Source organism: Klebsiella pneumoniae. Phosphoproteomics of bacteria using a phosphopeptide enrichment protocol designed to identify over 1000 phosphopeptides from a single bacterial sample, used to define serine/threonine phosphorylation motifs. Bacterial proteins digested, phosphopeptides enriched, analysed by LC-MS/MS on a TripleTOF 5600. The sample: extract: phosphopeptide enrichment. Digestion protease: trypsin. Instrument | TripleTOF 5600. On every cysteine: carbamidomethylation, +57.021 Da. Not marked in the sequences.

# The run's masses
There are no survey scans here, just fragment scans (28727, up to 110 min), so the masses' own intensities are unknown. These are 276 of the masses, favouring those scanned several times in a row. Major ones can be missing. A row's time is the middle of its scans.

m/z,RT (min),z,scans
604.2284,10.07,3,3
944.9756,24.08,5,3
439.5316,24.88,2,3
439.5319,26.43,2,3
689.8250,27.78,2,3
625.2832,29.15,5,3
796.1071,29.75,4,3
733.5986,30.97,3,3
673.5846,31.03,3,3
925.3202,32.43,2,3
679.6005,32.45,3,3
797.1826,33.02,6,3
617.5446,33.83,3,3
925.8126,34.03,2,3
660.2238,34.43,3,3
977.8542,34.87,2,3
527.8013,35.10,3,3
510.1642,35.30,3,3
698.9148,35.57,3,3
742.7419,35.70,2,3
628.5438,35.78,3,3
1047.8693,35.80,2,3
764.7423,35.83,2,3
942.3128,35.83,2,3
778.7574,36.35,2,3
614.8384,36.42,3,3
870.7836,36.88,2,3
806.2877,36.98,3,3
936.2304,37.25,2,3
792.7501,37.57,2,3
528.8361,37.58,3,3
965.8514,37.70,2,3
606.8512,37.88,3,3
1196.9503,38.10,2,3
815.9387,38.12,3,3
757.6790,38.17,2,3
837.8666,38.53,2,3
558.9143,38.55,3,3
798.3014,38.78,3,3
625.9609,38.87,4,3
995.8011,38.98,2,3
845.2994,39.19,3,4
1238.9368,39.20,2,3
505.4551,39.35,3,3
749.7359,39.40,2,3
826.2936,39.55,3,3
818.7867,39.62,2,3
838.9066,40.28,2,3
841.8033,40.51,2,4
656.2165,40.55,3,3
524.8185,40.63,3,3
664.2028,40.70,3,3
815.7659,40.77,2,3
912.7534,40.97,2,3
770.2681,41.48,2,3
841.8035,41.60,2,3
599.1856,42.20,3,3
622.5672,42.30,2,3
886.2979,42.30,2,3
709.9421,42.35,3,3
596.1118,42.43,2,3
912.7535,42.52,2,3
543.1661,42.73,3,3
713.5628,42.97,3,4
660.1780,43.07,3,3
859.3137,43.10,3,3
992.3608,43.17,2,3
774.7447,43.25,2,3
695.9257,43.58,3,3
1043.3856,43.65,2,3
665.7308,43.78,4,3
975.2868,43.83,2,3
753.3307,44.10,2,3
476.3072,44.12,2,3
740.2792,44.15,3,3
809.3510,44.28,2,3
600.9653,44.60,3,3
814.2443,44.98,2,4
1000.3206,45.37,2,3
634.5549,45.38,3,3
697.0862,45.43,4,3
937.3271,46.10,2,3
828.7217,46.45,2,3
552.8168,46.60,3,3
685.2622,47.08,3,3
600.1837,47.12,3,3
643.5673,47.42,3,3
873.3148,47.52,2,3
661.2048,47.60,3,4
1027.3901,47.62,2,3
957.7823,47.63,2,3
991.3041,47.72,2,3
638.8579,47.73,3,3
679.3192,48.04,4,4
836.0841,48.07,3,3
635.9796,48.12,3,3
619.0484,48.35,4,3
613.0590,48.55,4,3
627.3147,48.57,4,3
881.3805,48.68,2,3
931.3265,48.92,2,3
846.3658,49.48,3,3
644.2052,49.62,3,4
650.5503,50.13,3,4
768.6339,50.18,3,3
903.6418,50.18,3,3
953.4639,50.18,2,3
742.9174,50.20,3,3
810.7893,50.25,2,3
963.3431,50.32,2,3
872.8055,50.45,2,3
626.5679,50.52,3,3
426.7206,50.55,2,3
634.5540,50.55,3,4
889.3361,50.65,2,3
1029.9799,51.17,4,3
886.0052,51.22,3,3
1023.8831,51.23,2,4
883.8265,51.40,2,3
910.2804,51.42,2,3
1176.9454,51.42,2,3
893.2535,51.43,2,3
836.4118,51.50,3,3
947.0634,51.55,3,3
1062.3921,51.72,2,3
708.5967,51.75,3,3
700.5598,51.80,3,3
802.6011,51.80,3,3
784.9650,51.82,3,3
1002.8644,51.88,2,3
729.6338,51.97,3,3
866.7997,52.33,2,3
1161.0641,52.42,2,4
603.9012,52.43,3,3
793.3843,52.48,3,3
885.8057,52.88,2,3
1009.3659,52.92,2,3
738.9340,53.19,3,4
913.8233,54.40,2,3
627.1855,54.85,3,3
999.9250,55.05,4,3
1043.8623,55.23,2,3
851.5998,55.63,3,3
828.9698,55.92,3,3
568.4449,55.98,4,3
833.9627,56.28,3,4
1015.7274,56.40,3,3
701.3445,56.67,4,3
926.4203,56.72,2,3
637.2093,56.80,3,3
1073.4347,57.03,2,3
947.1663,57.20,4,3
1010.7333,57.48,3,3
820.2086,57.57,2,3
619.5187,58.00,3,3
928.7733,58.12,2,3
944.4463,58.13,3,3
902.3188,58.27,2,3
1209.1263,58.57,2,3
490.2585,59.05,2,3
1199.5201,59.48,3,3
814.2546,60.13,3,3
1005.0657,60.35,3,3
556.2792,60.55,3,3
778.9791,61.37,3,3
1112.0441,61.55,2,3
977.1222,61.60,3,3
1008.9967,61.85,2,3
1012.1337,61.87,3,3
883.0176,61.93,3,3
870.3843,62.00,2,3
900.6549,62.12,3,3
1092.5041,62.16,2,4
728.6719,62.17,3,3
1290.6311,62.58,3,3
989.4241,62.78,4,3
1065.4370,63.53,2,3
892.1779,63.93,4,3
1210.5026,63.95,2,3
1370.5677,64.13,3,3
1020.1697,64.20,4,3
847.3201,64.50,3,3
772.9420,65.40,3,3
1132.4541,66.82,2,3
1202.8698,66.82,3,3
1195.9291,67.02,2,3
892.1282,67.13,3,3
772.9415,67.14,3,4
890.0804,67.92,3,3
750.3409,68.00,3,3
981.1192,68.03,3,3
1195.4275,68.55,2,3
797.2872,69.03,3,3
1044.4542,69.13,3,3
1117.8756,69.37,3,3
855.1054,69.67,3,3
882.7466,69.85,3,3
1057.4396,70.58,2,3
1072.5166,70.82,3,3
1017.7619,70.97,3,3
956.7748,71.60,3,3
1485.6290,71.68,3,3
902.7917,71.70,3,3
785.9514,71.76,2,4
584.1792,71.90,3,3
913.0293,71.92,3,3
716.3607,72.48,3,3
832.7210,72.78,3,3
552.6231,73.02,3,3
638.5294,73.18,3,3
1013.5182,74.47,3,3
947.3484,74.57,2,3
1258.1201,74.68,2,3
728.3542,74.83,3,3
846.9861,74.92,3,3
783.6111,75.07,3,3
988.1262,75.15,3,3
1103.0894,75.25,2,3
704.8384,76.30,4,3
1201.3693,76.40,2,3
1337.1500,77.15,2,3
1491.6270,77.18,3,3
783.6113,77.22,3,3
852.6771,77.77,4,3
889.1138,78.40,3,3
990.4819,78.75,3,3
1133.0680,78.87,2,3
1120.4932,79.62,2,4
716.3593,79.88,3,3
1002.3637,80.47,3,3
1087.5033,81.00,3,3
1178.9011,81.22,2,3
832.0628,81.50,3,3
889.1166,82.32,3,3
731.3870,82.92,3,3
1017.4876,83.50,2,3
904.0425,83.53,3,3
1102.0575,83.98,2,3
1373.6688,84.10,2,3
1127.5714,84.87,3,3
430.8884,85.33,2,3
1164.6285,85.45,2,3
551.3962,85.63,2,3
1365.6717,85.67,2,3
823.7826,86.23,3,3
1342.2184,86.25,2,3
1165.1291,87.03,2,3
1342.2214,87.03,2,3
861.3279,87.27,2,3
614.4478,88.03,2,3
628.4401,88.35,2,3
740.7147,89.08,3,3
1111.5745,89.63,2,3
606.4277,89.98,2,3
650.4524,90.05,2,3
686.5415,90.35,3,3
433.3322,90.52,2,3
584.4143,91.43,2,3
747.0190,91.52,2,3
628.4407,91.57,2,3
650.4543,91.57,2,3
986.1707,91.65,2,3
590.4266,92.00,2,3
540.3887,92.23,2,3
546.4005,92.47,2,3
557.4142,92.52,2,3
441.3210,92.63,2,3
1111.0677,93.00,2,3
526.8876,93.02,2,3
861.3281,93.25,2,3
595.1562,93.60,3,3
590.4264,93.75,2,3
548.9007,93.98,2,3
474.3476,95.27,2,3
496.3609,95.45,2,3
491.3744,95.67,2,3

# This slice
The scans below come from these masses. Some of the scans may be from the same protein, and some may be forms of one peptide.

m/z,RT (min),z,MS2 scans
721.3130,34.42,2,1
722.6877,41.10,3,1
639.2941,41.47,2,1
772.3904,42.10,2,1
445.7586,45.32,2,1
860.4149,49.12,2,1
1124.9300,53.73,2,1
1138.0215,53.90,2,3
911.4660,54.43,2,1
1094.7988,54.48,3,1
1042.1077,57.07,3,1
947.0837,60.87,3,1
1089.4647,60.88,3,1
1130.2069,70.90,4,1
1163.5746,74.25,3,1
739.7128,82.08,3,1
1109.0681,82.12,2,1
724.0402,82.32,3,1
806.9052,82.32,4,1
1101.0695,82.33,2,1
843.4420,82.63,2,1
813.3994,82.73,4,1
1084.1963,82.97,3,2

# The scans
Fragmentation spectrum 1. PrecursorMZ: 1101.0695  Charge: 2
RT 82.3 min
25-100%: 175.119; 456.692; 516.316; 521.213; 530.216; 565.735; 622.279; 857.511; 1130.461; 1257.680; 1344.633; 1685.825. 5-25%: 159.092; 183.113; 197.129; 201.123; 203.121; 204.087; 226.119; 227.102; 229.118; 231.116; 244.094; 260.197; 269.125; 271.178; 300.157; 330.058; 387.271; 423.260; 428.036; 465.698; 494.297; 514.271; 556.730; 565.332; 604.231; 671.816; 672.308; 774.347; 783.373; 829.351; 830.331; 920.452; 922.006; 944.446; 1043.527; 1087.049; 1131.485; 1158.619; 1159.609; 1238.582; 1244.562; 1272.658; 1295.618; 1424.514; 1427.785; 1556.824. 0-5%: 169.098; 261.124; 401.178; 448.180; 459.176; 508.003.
Peaks accounted for: 175.119: y1, 387.271: y3, 516.316: y4, 857.511: y7, 1158.619: y9, 1257.680: y10, 1427.785: y12, 1556.824: y13, 231.116: b2, 774.347: b6, 944.446: b8, 1043.527: b9, 1344.633: b11, 1685.825: b14, 271.178: y2-NH3, 203.121: a2, 201.123: int. VE-CO, 229.118: int. VE, 300.157: int. EAV, 514.271: int. VWDI, 159.092: W immonium
Top hit: MVEREEAVVWDILDEVIR
Chance of being right: 99%

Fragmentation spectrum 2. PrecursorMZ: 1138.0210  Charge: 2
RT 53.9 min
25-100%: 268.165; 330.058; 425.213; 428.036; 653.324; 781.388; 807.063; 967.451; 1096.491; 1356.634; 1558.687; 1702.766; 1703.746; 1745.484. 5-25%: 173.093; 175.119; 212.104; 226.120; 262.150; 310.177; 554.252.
Peaks accounted for: 175.119: y1, 262.150: y2, 425.213: y3, 554.252: y4, 653.324: y5, 781.388: y6, 967.451: y8, 1096.491: y9, 1356.634: y11, 1558.687: y13, 1702.766: y15, 173.093: b2, 268.165: b3-H2O, 1703.746: b17-H2O
Top hit: ATIESAGSSDFLEGEQVEYSR
Chance of being right: 99%

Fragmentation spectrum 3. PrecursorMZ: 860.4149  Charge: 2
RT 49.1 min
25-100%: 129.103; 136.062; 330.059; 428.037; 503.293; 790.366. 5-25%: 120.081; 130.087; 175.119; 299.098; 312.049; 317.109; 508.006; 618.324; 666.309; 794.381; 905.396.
Peaks accounted for: 175.119: y1, 503.293: y4, 618.324: y5, 790.366: y7, 905.396: y8
Top hit: VEVINPYDDGDLNTR
Chance of being right: 90%

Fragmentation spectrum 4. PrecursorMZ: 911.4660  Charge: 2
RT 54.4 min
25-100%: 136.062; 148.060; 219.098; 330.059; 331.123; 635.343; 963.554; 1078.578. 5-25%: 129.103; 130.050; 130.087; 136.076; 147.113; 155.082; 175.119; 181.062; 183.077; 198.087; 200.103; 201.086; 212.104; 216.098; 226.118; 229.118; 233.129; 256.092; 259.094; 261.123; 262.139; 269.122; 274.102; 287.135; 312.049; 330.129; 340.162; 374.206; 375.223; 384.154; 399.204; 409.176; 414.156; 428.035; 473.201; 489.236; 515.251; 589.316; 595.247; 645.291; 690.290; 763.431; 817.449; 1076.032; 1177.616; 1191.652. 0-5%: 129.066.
Peaks accounted for: 147.113: y1, 262.139: y2, 375.223: y3, 635.343: y5, 763.431: y6, 963.554: y8, 1078.578: y9, 1191.652: y10, 129.066: b2, 200.103: b3, 473.201: b6, 129.103: y1-H2O, 130.087: y1-NH3, 340.162: b5-H2O, 256.092: int. GTD-H2O, 274.102: int. GTD, 287.135: int. GAGT, 374.206: int. PYL, 489.236: int. PYLD, 136.076: Y immonium
Top hit: AGAGTDSAIDSLKPYLDK
Chance of being right: 99%

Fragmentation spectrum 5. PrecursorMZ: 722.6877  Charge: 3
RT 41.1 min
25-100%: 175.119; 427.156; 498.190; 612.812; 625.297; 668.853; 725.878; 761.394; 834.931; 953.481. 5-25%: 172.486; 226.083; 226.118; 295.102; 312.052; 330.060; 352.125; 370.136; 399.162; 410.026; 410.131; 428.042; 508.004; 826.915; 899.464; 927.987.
Peaks accounted for: 175.119: y1, 953.481: y9, 668.853: y12 2+, 725.878: y13 2+, 761.394: y14 2+, 834.931: y15 2+, 226.083: b2, 370.136: b4, 427.156: b5, 498.190: b6, 295.102: b3-H2O, 352.125: b4-H2O, 410.131: b5-NH3, 399.162: a5
Top hit: [-17.0265]-QNSGGAFANINRPVSGATHER
Chance of being right: 90%

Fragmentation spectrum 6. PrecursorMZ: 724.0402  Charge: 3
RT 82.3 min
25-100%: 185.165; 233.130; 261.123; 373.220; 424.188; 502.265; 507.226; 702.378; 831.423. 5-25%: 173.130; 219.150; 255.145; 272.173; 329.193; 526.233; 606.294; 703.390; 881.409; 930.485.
Peaks accounted for: 272.173: y2, 373.220: y3, 502.265: y4, 702.378: y6, 831.423: y7, 930.485: y8, 255.145: y2-NH3, 185.165: a2, 233.130: int. PY-CO, 261.123: int. PY, 424.188: int. PYY
Top hit: LVPYYTVQEFVESLETPR
Chance of being right: 90%

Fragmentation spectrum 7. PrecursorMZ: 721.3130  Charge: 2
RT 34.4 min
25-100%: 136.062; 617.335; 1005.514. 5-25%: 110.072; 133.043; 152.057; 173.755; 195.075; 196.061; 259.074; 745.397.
Peaks accounted for: 617.335: y5, 745.397: y6, 1005.514: y8, 259.074: b2-H2O, 133.043: C(cam) immonium
Top hit: EM[+15.9949]CPYQSLNQR
Chance of being right: 90%

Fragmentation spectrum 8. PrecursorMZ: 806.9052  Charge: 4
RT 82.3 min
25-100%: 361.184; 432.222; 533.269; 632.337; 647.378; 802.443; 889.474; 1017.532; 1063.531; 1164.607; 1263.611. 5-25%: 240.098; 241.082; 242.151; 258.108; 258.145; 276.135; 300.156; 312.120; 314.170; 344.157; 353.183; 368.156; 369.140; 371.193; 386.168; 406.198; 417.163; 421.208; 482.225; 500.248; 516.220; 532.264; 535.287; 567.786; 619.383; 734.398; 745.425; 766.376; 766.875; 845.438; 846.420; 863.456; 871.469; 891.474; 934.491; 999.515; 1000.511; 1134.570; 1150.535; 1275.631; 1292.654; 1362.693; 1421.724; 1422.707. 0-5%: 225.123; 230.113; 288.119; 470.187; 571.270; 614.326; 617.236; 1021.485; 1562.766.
Peaks accounted for: 361.184: y3, 432.222: y4, 533.269: y5, 632.337: y6, 745.425: y7, 802.443: y8, 889.474: y9, 1017.532: y10, 1164.607: y11, 1292.654: y12, 421.208: b3, 647.378: b5, 863.456: b7, 934.491: b8, 1063.531: b9, 532.264: b9 2+, 1134.570: b10, 567.786: b10 2+, 1263.611: b11, 1362.693: b12, 1562.766: b14, 344.157: y3-NH3, 614.326: y6-H2O, 871.469: y9-H2O, 999.515: y10-H2O, 1000.511: y10-NH3, 1275.631: y12-NH3, 766.376: y14-H2O 2+, 766.875: y14-NH3 2+, 845.438: b7-H2O, 846.420: b7-NH3, 619.383: a5, 230.113: int. TAG, 240.098: int. QE-H2O, 242.151: int. IQ, 258.108: int. QE, 258.145: int. SGL, 276.135: int. QF, 288.119: int. SEA, 300.156: int. AEV, 314.170: int. AEI, 353.183: int. EIQ-H2O, 368.156: int. QEQ-H2O, 371.193: int. EIQ, 386.168: int. QEQ, 406.198: int. YEI, 417.163: int. SEAE
Top hit: KYEIISEAEAEVAEIQEQFQSGLVTAGER
Chance of being right: 99%

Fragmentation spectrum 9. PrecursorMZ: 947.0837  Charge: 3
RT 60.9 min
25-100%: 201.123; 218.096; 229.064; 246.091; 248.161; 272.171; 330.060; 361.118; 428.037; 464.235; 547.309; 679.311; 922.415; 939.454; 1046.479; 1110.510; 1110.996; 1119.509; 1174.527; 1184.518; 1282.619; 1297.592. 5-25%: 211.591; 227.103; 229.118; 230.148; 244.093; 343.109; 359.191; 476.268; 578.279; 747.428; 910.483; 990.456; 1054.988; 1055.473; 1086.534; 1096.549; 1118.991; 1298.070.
Peaks accounted for: 248.161: y2, 464.235: y4, 578.279: y5, 922.415: y8, 990.456: y16 2+, 1054.988: y17 2+, 1118.991: y18 2+, 1297.592: y21 2+, 246.091: b2, 361.118: b3, 230.148: y2-H2O, 359.191: y3-H2O, 1174.527: y19-H2O 2+, 229.064: b2-NH3, 343.109: b3-H2O, 218.096: a2, 201.123: int. DL-CO, 229.118: int. DL, 244.093: int. NE
Top hit: NMDLEQECEQLREELNETNSETK
Chance of being right: 90%
Further peaks fit a co-eluting peptide: AAGDKPENGVFWESAGEGEYTVADITK, 3+, precursor 947.78. Ions: 547.309: y5, 747.428: y7, 910.483: y8, 939.454: b10, 1096.549: y10, 1282.619: y12

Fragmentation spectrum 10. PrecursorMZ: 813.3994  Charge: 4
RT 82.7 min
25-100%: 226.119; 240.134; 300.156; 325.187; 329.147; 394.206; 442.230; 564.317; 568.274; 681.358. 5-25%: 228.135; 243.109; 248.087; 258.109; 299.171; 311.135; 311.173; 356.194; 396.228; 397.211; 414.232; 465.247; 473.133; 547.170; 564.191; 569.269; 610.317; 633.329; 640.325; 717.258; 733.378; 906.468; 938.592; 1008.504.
Peaks accounted for: 248.087: y2, 564.191: y6, 329.147: b4, 442.230: b5, 610.317: b7, 681.358: b8, 906.468: b10, 311.135: b4-H2O, 228.135: int. GLG, 240.134: int. PAA, 243.109: int. NAG, 258.109: int. AGE, 299.171: int. ANL, 300.156: int. GEL, 325.187: int. PQV, 356.194: int. LNAG, 397.211: int. GELP, 465.247: int. PAAPQ, 564.317: int. PAAPQV
Top hit: AAGELPAAPQVSVEEASANLAELLNAGLGGSDND
Chance of being right: 60%
Lower-ranked matches: other 40%

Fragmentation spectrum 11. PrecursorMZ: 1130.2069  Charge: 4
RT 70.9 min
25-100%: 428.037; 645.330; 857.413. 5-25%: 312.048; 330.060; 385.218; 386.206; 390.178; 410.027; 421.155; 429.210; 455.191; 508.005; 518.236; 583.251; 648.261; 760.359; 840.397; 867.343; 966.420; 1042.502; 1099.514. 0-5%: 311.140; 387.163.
Peaks accounted for: -
Top hit: no confident match

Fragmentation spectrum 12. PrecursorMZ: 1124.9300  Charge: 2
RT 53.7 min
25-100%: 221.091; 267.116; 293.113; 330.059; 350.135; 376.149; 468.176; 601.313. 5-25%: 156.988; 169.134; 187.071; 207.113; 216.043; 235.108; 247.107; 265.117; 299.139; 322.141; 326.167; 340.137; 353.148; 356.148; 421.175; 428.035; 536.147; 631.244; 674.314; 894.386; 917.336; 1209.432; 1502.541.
Peaks accounted for: -
Top hit: unknown

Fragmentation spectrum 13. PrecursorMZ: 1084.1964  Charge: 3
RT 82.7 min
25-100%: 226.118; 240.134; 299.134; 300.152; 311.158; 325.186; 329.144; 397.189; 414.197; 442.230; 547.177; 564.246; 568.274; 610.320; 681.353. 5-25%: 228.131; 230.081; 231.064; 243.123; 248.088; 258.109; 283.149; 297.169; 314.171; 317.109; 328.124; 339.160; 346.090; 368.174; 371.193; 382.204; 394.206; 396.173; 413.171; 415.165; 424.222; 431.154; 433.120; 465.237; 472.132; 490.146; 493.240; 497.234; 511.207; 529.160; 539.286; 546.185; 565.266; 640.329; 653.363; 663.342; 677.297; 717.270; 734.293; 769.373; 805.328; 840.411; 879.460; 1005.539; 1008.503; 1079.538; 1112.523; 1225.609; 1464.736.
Peaks accounted for: 248.088: y2, 734.293: y8, 805.328: y9, 329.144: b4, 442.230: b5, 539.286: b6, 610.320: b7, 681.353: b8, 1005.539: b11, 230.081: y2-H2O, 231.064: y2-NH3, 346.090: y3-NH3, 433.120: y4-NH3, 490.146: y5-NH3, 546.185: y6-H2O, 717.270: y8-NH3, 424.222: b5-H2O, 663.342: b8-H2O, 653.363: a8, 240.134: int. PAA, 258.109: int. AGE, 314.171: int. LAE, 317.109: int. SDN, 325.186: int. PQV, 371.193: int. AGEL, 640.329: int. PQVSVE
Top hit: AAGELPAAPQVSVEEASANLAELLNAGLGGSDND
Chance of being right: 90%

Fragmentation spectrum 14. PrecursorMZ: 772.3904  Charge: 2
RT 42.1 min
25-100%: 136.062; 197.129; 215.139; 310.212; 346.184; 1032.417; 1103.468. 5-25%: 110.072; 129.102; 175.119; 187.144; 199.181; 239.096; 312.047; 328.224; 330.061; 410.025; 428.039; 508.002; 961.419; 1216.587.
Peaks accounted for: 175.119: y1, 346.184: y3, 1032.417: y9, 1103.468: y10, 215.139: b2, 328.224: b3, 197.129: b2-H2O, 310.212: b3-H2O, 187.144: a2
Top hit: ITLIAAQNEEDGNR
Chance of being right: 90%

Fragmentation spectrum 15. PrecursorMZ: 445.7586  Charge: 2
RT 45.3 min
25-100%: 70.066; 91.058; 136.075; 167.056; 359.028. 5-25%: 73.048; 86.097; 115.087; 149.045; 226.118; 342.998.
Peaks accounted for: 226.118: b2, 70.066: P immonium, 86.097: L/I immonium, 136.075: Y immonium
Top hit: QPTYILR
Chance of being right: 60%
Lower-ranked matches: other 40%

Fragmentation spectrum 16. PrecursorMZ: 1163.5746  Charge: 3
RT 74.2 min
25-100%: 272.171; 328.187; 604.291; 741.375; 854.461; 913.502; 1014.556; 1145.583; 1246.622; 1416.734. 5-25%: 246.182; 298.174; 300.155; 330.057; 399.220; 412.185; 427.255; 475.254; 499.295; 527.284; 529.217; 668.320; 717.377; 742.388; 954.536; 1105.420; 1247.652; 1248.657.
Peaks accounted for: 246.182: y2, 475.254: y5, 604.291: y6, 717.377: y7, 913.502: y9, 1014.556: y10, 1145.583: y11, 1246.622: y12, 1416.734: y14, 328.187: b3, 427.255: b4, 741.375: b7, 854.461: b8, 298.174: int. TPV, 300.155: int. LEG
Top hit: LVDVAQDLVVTEDDCGTLEGITMTPVIEGGDVK
Chance of being right: 90%

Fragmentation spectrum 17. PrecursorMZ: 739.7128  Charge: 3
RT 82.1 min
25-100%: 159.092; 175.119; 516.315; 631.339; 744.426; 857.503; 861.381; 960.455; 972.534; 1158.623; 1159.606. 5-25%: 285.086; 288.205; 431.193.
Compared with scan 1, the neutral mass is about 15.99 Da heavier. Shared peaks include that scan's y1, y4, y7 and y9. Shifted by that mass: scan 1's b8 to 960.455.
Peaks accounted for: 175.119: y1, 288.205: y2, 516.315: y4, 631.339: y5, 744.426: y6, 857.503: y7, 972.534: y8, 1158.623: y9, 861.381: b7, 431.193: b7 2+, 960.455: b8, 159.092: W immonium
Top hit: M[+15.9949]VEREEAVVWDILDEVIR
Chance of being right: 99%

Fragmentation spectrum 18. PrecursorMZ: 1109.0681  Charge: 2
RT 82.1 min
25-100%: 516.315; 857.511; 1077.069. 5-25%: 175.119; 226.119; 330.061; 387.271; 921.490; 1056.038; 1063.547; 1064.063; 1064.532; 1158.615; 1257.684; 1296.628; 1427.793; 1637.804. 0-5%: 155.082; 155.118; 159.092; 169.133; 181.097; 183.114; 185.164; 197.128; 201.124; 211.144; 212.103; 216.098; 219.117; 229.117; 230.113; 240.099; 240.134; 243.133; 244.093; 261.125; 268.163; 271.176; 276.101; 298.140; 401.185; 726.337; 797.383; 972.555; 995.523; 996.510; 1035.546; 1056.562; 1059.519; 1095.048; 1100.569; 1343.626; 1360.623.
Same neutral mass as scan 17, in a different charge state and at about the same time. The peaks in common include scan 17's y1, y4, y7 and y9.
Peaks accounted for: 175.119: y1, 387.271: y3, 516.315: y4, 857.511: y7, 1158.615: y9, 1257.684: y10, 1427.793: y12, 921.490: y15 2+, 1035.546: y17 2+, 1059.519: b9, 1360.623: b11, 271.176: y2-NH3, 183.114: b2-CH4SO, 797.383: b7-CH4SO, 995.523: b9-CH4SO, 1296.628: b11-CH4SO, 219.117: a2, 1077.069: parent-CH4SO 2+, 401.185: int. VWD, 159.092: W immonium
Top hit: M[+15.9949]VEREEAVVWDILDEVIR
Chance of being right: 99%

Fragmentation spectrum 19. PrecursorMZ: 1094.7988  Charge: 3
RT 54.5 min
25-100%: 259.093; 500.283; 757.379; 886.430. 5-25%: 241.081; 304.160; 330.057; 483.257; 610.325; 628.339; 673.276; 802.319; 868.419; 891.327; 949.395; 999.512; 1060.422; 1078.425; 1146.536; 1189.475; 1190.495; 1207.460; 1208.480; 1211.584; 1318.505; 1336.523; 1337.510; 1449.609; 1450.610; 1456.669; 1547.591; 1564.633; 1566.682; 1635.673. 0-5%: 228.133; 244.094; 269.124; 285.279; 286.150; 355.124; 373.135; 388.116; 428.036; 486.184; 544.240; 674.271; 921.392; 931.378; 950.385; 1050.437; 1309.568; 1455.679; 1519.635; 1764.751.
Peaks accounted for: 304.160: y2, 500.283: y4, 628.339: y5, 757.379: y6, 886.430: y7, 999.512: y8, 1146.536: y9, 1519.635: y12, 286.150: b2, 544.240: b4, 673.276: b5, 802.319: b6, 949.395: b7, 1078.425: b8, 1207.460: b9, 1336.523: b10, 1449.609: b11, 1564.633: b12, 1635.673: b13, 483.257: y4-NH3, 610.325: y5-H2O, 868.419: y7-H2O, 1211.584: y10-CH4SO, 269.124: b2-NH3, 931.378: b7-H2O, 1060.422: b8-H2O, 1189.475: b9-H2O, 1318.505: b10-H2O, 1547.591: b12-NH3, 921.392: a7, 1050.437: a8, 241.081: int. EE-H2O, 244.094: int. QD, 259.093: int. EE, 355.124: int. QDE-H2O, 373.135: int. QDE, 1450.610: b11 isotope
Top hit: EREEEEFEEELDAQDEEM[+15.9949]LEEQPVER
Chance of being right: 99%

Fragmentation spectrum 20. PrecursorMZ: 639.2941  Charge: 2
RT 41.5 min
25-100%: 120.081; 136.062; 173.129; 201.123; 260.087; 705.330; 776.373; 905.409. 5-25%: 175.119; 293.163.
Peaks accounted for: 175.119: y1, 705.330: y6, 776.373: y7, 905.409: y8, 260.087: b3
Top hit: GDSLEACAELGR
Chance of being right: 90%

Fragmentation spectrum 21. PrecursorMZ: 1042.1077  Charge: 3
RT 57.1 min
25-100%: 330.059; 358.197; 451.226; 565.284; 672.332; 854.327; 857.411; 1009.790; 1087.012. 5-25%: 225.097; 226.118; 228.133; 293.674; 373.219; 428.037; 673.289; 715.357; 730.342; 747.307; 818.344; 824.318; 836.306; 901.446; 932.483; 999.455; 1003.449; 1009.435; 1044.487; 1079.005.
Peaks accounted for: 373.219: y3, 293.674: y5 2+, 358.197: y6 2+, 901.446: y8, 451.226: y8 2+, 565.284: y10 2+, 672.332: y12 2+, 1087.012: y19 2+, 999.455: y9-NH3, 854.327: b8-H3PO4, 226.118: int. PQ, 228.133: int. IN
Top hit: [-17.0265]-QS[+79.9663]SERDADPQINFDDVDLDADEGRPTR
Chance of being right: 45%
Lower-ranked matches: [-17.0265]-QSS[+79.9663]ERDADPQINFDDVDLDADEGRPTR 45%

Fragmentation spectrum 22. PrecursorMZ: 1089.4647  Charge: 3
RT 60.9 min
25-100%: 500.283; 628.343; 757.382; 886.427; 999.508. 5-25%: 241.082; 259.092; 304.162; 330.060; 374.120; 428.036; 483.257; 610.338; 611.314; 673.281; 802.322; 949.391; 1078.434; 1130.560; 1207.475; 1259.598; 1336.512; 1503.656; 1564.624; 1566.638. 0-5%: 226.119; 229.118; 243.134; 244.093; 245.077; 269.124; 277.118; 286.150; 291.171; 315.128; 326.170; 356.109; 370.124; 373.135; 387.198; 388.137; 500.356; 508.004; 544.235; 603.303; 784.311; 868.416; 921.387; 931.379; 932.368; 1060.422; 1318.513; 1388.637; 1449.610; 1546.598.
Compared with scan 19, the neutral mass is about 16.00 Da lighter. Shared peaks include scan 19's b11, b12, y2, y4, y5, y6, y7 and y8. Shifted by that mass: that scan's y12 to 1503.656.
Peaks accounted for: 304.162: y2, 500.283: y4, 628.343: y5, 757.382: y6, 886.427: y7, 999.508: y8, 1130.560: y9, 1259.598: y10, 1388.637: y11, 1503.656: y12, 286.150: b2, 544.235: b4, 673.281: b5, 802.322: b6, 949.391: b7, 1078.434: b8, 1207.475: b9, 1336.512: b10, 1449.610: b11, 1564.624: b12, 483.257: y4-NH3, 610.338: y5-H2O, 611.314: y5-NH3, 868.416: y7-H2O, 269.124: b2-NH3, 784.311: b6-H2O, 931.379: b7-H2O, 932.368: b7-NH3, 1060.422: b8-H2O, 1318.513: b10-H2O, 1546.598: b12-H2O, 387.198: a3, 226.119: int. QP, 229.118: int. LD, 241.082: int. EE-H2O, 243.134: int. EL, 244.093: int. QD, 245.077: int. DE, 259.092: int. EE, 277.118: int. EF, 315.128: int. DAQ, 326.170: int. PVE, 356.109: int. DEE-H2O, 370.124: int. EEE-H2O, 373.135: int. QDE, 374.120: int. DEE, 388.137: int. EEE
Top hit: EREEEEFEEELDAQDEEMLEEQPVER
Chance of being right: 99%

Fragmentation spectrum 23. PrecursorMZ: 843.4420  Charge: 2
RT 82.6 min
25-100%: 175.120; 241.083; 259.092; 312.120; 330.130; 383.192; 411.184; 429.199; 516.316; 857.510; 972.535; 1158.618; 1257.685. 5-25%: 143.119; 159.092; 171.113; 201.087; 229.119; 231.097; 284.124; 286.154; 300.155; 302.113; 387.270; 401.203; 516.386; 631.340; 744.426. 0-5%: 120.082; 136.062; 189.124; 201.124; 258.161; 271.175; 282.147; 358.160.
Against scan 1, the neutral mass is about 515.25 Da lighter. Recurring here: that scan's y1, y3, y4, y7, y9 and y10. Moved by the same mass: that scan's b6 to 259.092 (b2 here), b8 to 429.199 (b4 here).
Peaks accounted for: 175.120: y1, 387.270: y3, 516.316: y4, 631.340: y5, 744.426: y6, 857.510: y7, 972.535: y8, 1158.618: y9, 1257.685: y10, 259.092: b2, 330.130: b3, 429.199: b4, 271.175: y2-NH3, 241.083: b2-H2O, 312.120: b3-H2O, 411.184: b4-H2O, 231.097: a2, 401.203: a4, 143.119: int. AV-CO, 171.113: int. AV, 201.087: int. EA, 201.124: int. DI-CO, 229.119: int. DI, 258.161: int. VW-CO, 282.147: int. EAV-H2O, 286.154: int. VW, 300.155: int. EAV, 302.113: int. WD, 358.160: int. LDE, 159.092: W immonium
Top hit: EEAVVWDILDEVIR
Chance of being right: 99%

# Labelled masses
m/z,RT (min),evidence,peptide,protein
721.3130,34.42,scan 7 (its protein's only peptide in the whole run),EM[+15.9949]CPYQSLNQR,Ribosome modulation factor (A0A5C2LIA0) (rests on one peptide)
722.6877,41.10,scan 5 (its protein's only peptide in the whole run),[-17.0265]-QNSGGAFANINRPVSGATHER,yghU (rests on one peptide)
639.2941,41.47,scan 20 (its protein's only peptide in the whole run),GDSLEACAELGR,phosphoenolpyruvate--glycerone phosphotransferase (A0A060VK02) (rests on one peptide)
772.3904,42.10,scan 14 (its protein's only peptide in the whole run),ITLIAAQNEEDGNR,waaA (rests on one peptide)
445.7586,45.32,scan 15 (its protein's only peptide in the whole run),QPTYILR (uncertain),"TraH (U3PE49), if the peptide is right (rests on one peptide)"
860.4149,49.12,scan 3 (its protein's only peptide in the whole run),VEVINPYDDGDLNTR,Relaxase/mobilization nuclease domain-containing protein (A0A486BA52) (rests on one peptide)
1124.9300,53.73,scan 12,unknown,-
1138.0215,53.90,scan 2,ATIESAGSSDFLEGEQVEYSR,rpoC
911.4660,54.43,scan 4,AGAGTDSAIDSLKPYLDK,gnd
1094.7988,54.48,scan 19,EREEEEFEEELDAQDEEM[+15.9949]LEEQPVER,Sporulation domain-containing protein (A0A377YTH3)
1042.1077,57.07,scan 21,[-17.0265]-QS[+79.9663]SERDADPQINFDDVDLDADEGRPTR (site uncertain),Sporulation domain-containing protein (A0A377YTH3)
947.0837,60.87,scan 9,NMDLEQECEQLREELNETNSETK,rpoC
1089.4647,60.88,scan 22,EREEEEFEEELDAQDEEMLEEQPVER,Sporulation domain-containing protein (A0A377YTH3)
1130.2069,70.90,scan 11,unknown,-
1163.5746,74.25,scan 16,LVDVAQDLVVTEDDCGTLEGITMTPVIEGGDVK,rpoC
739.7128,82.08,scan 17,M[+15.9949]VEREEAVVWDILDEVIR,rpoC
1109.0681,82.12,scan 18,M[+15.9949]VEREEAVVWDILDEVIR,rpoC
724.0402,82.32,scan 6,LVPYYTVQEFVESLETPR,gnd
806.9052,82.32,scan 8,KYEIISEAEAEVAEIQEQFQSGLVTAGER,rpoC
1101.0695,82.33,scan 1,MVEREEAVVWDILDEVIR,rpoC
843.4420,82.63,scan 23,EEAVVWDILDEVIR,rpoC
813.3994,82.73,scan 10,AAGELPAAPQVSVEEASANLAELLNAGLGGSDND (uncertain),"rpoC, if the peptide is right"
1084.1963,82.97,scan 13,AAGELPAAPQVSVEEASANLAELLNAGLGGSDND,rpoC

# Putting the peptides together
- Scans 1, 2, 8, 9, 13, 16, 17, 18 and 23: 7 peptides of DNA-directed RNA polymerase subunit beta' (rpoC, A6TGP1). These scans cover residues 191-213, 400-417, 650-678, 800-832, 1264-1284 and 1374-1407 of its 1407 residues. Scan 10 may belong here too.
- Scans 4 and 6: 2 peptides of 6-phosphogluconate dehydrogenase, decarboxylating (gnd, P41576). These scans cover residues 51-68 and 76-93 of its 468 residues.
- Scans 19, 21 and 22: 2 peptides of Sporulation domain-containing protein (damX_2, A0A377YTH3). These scans cover residues 24-50 and 57-82 of its 380 residues.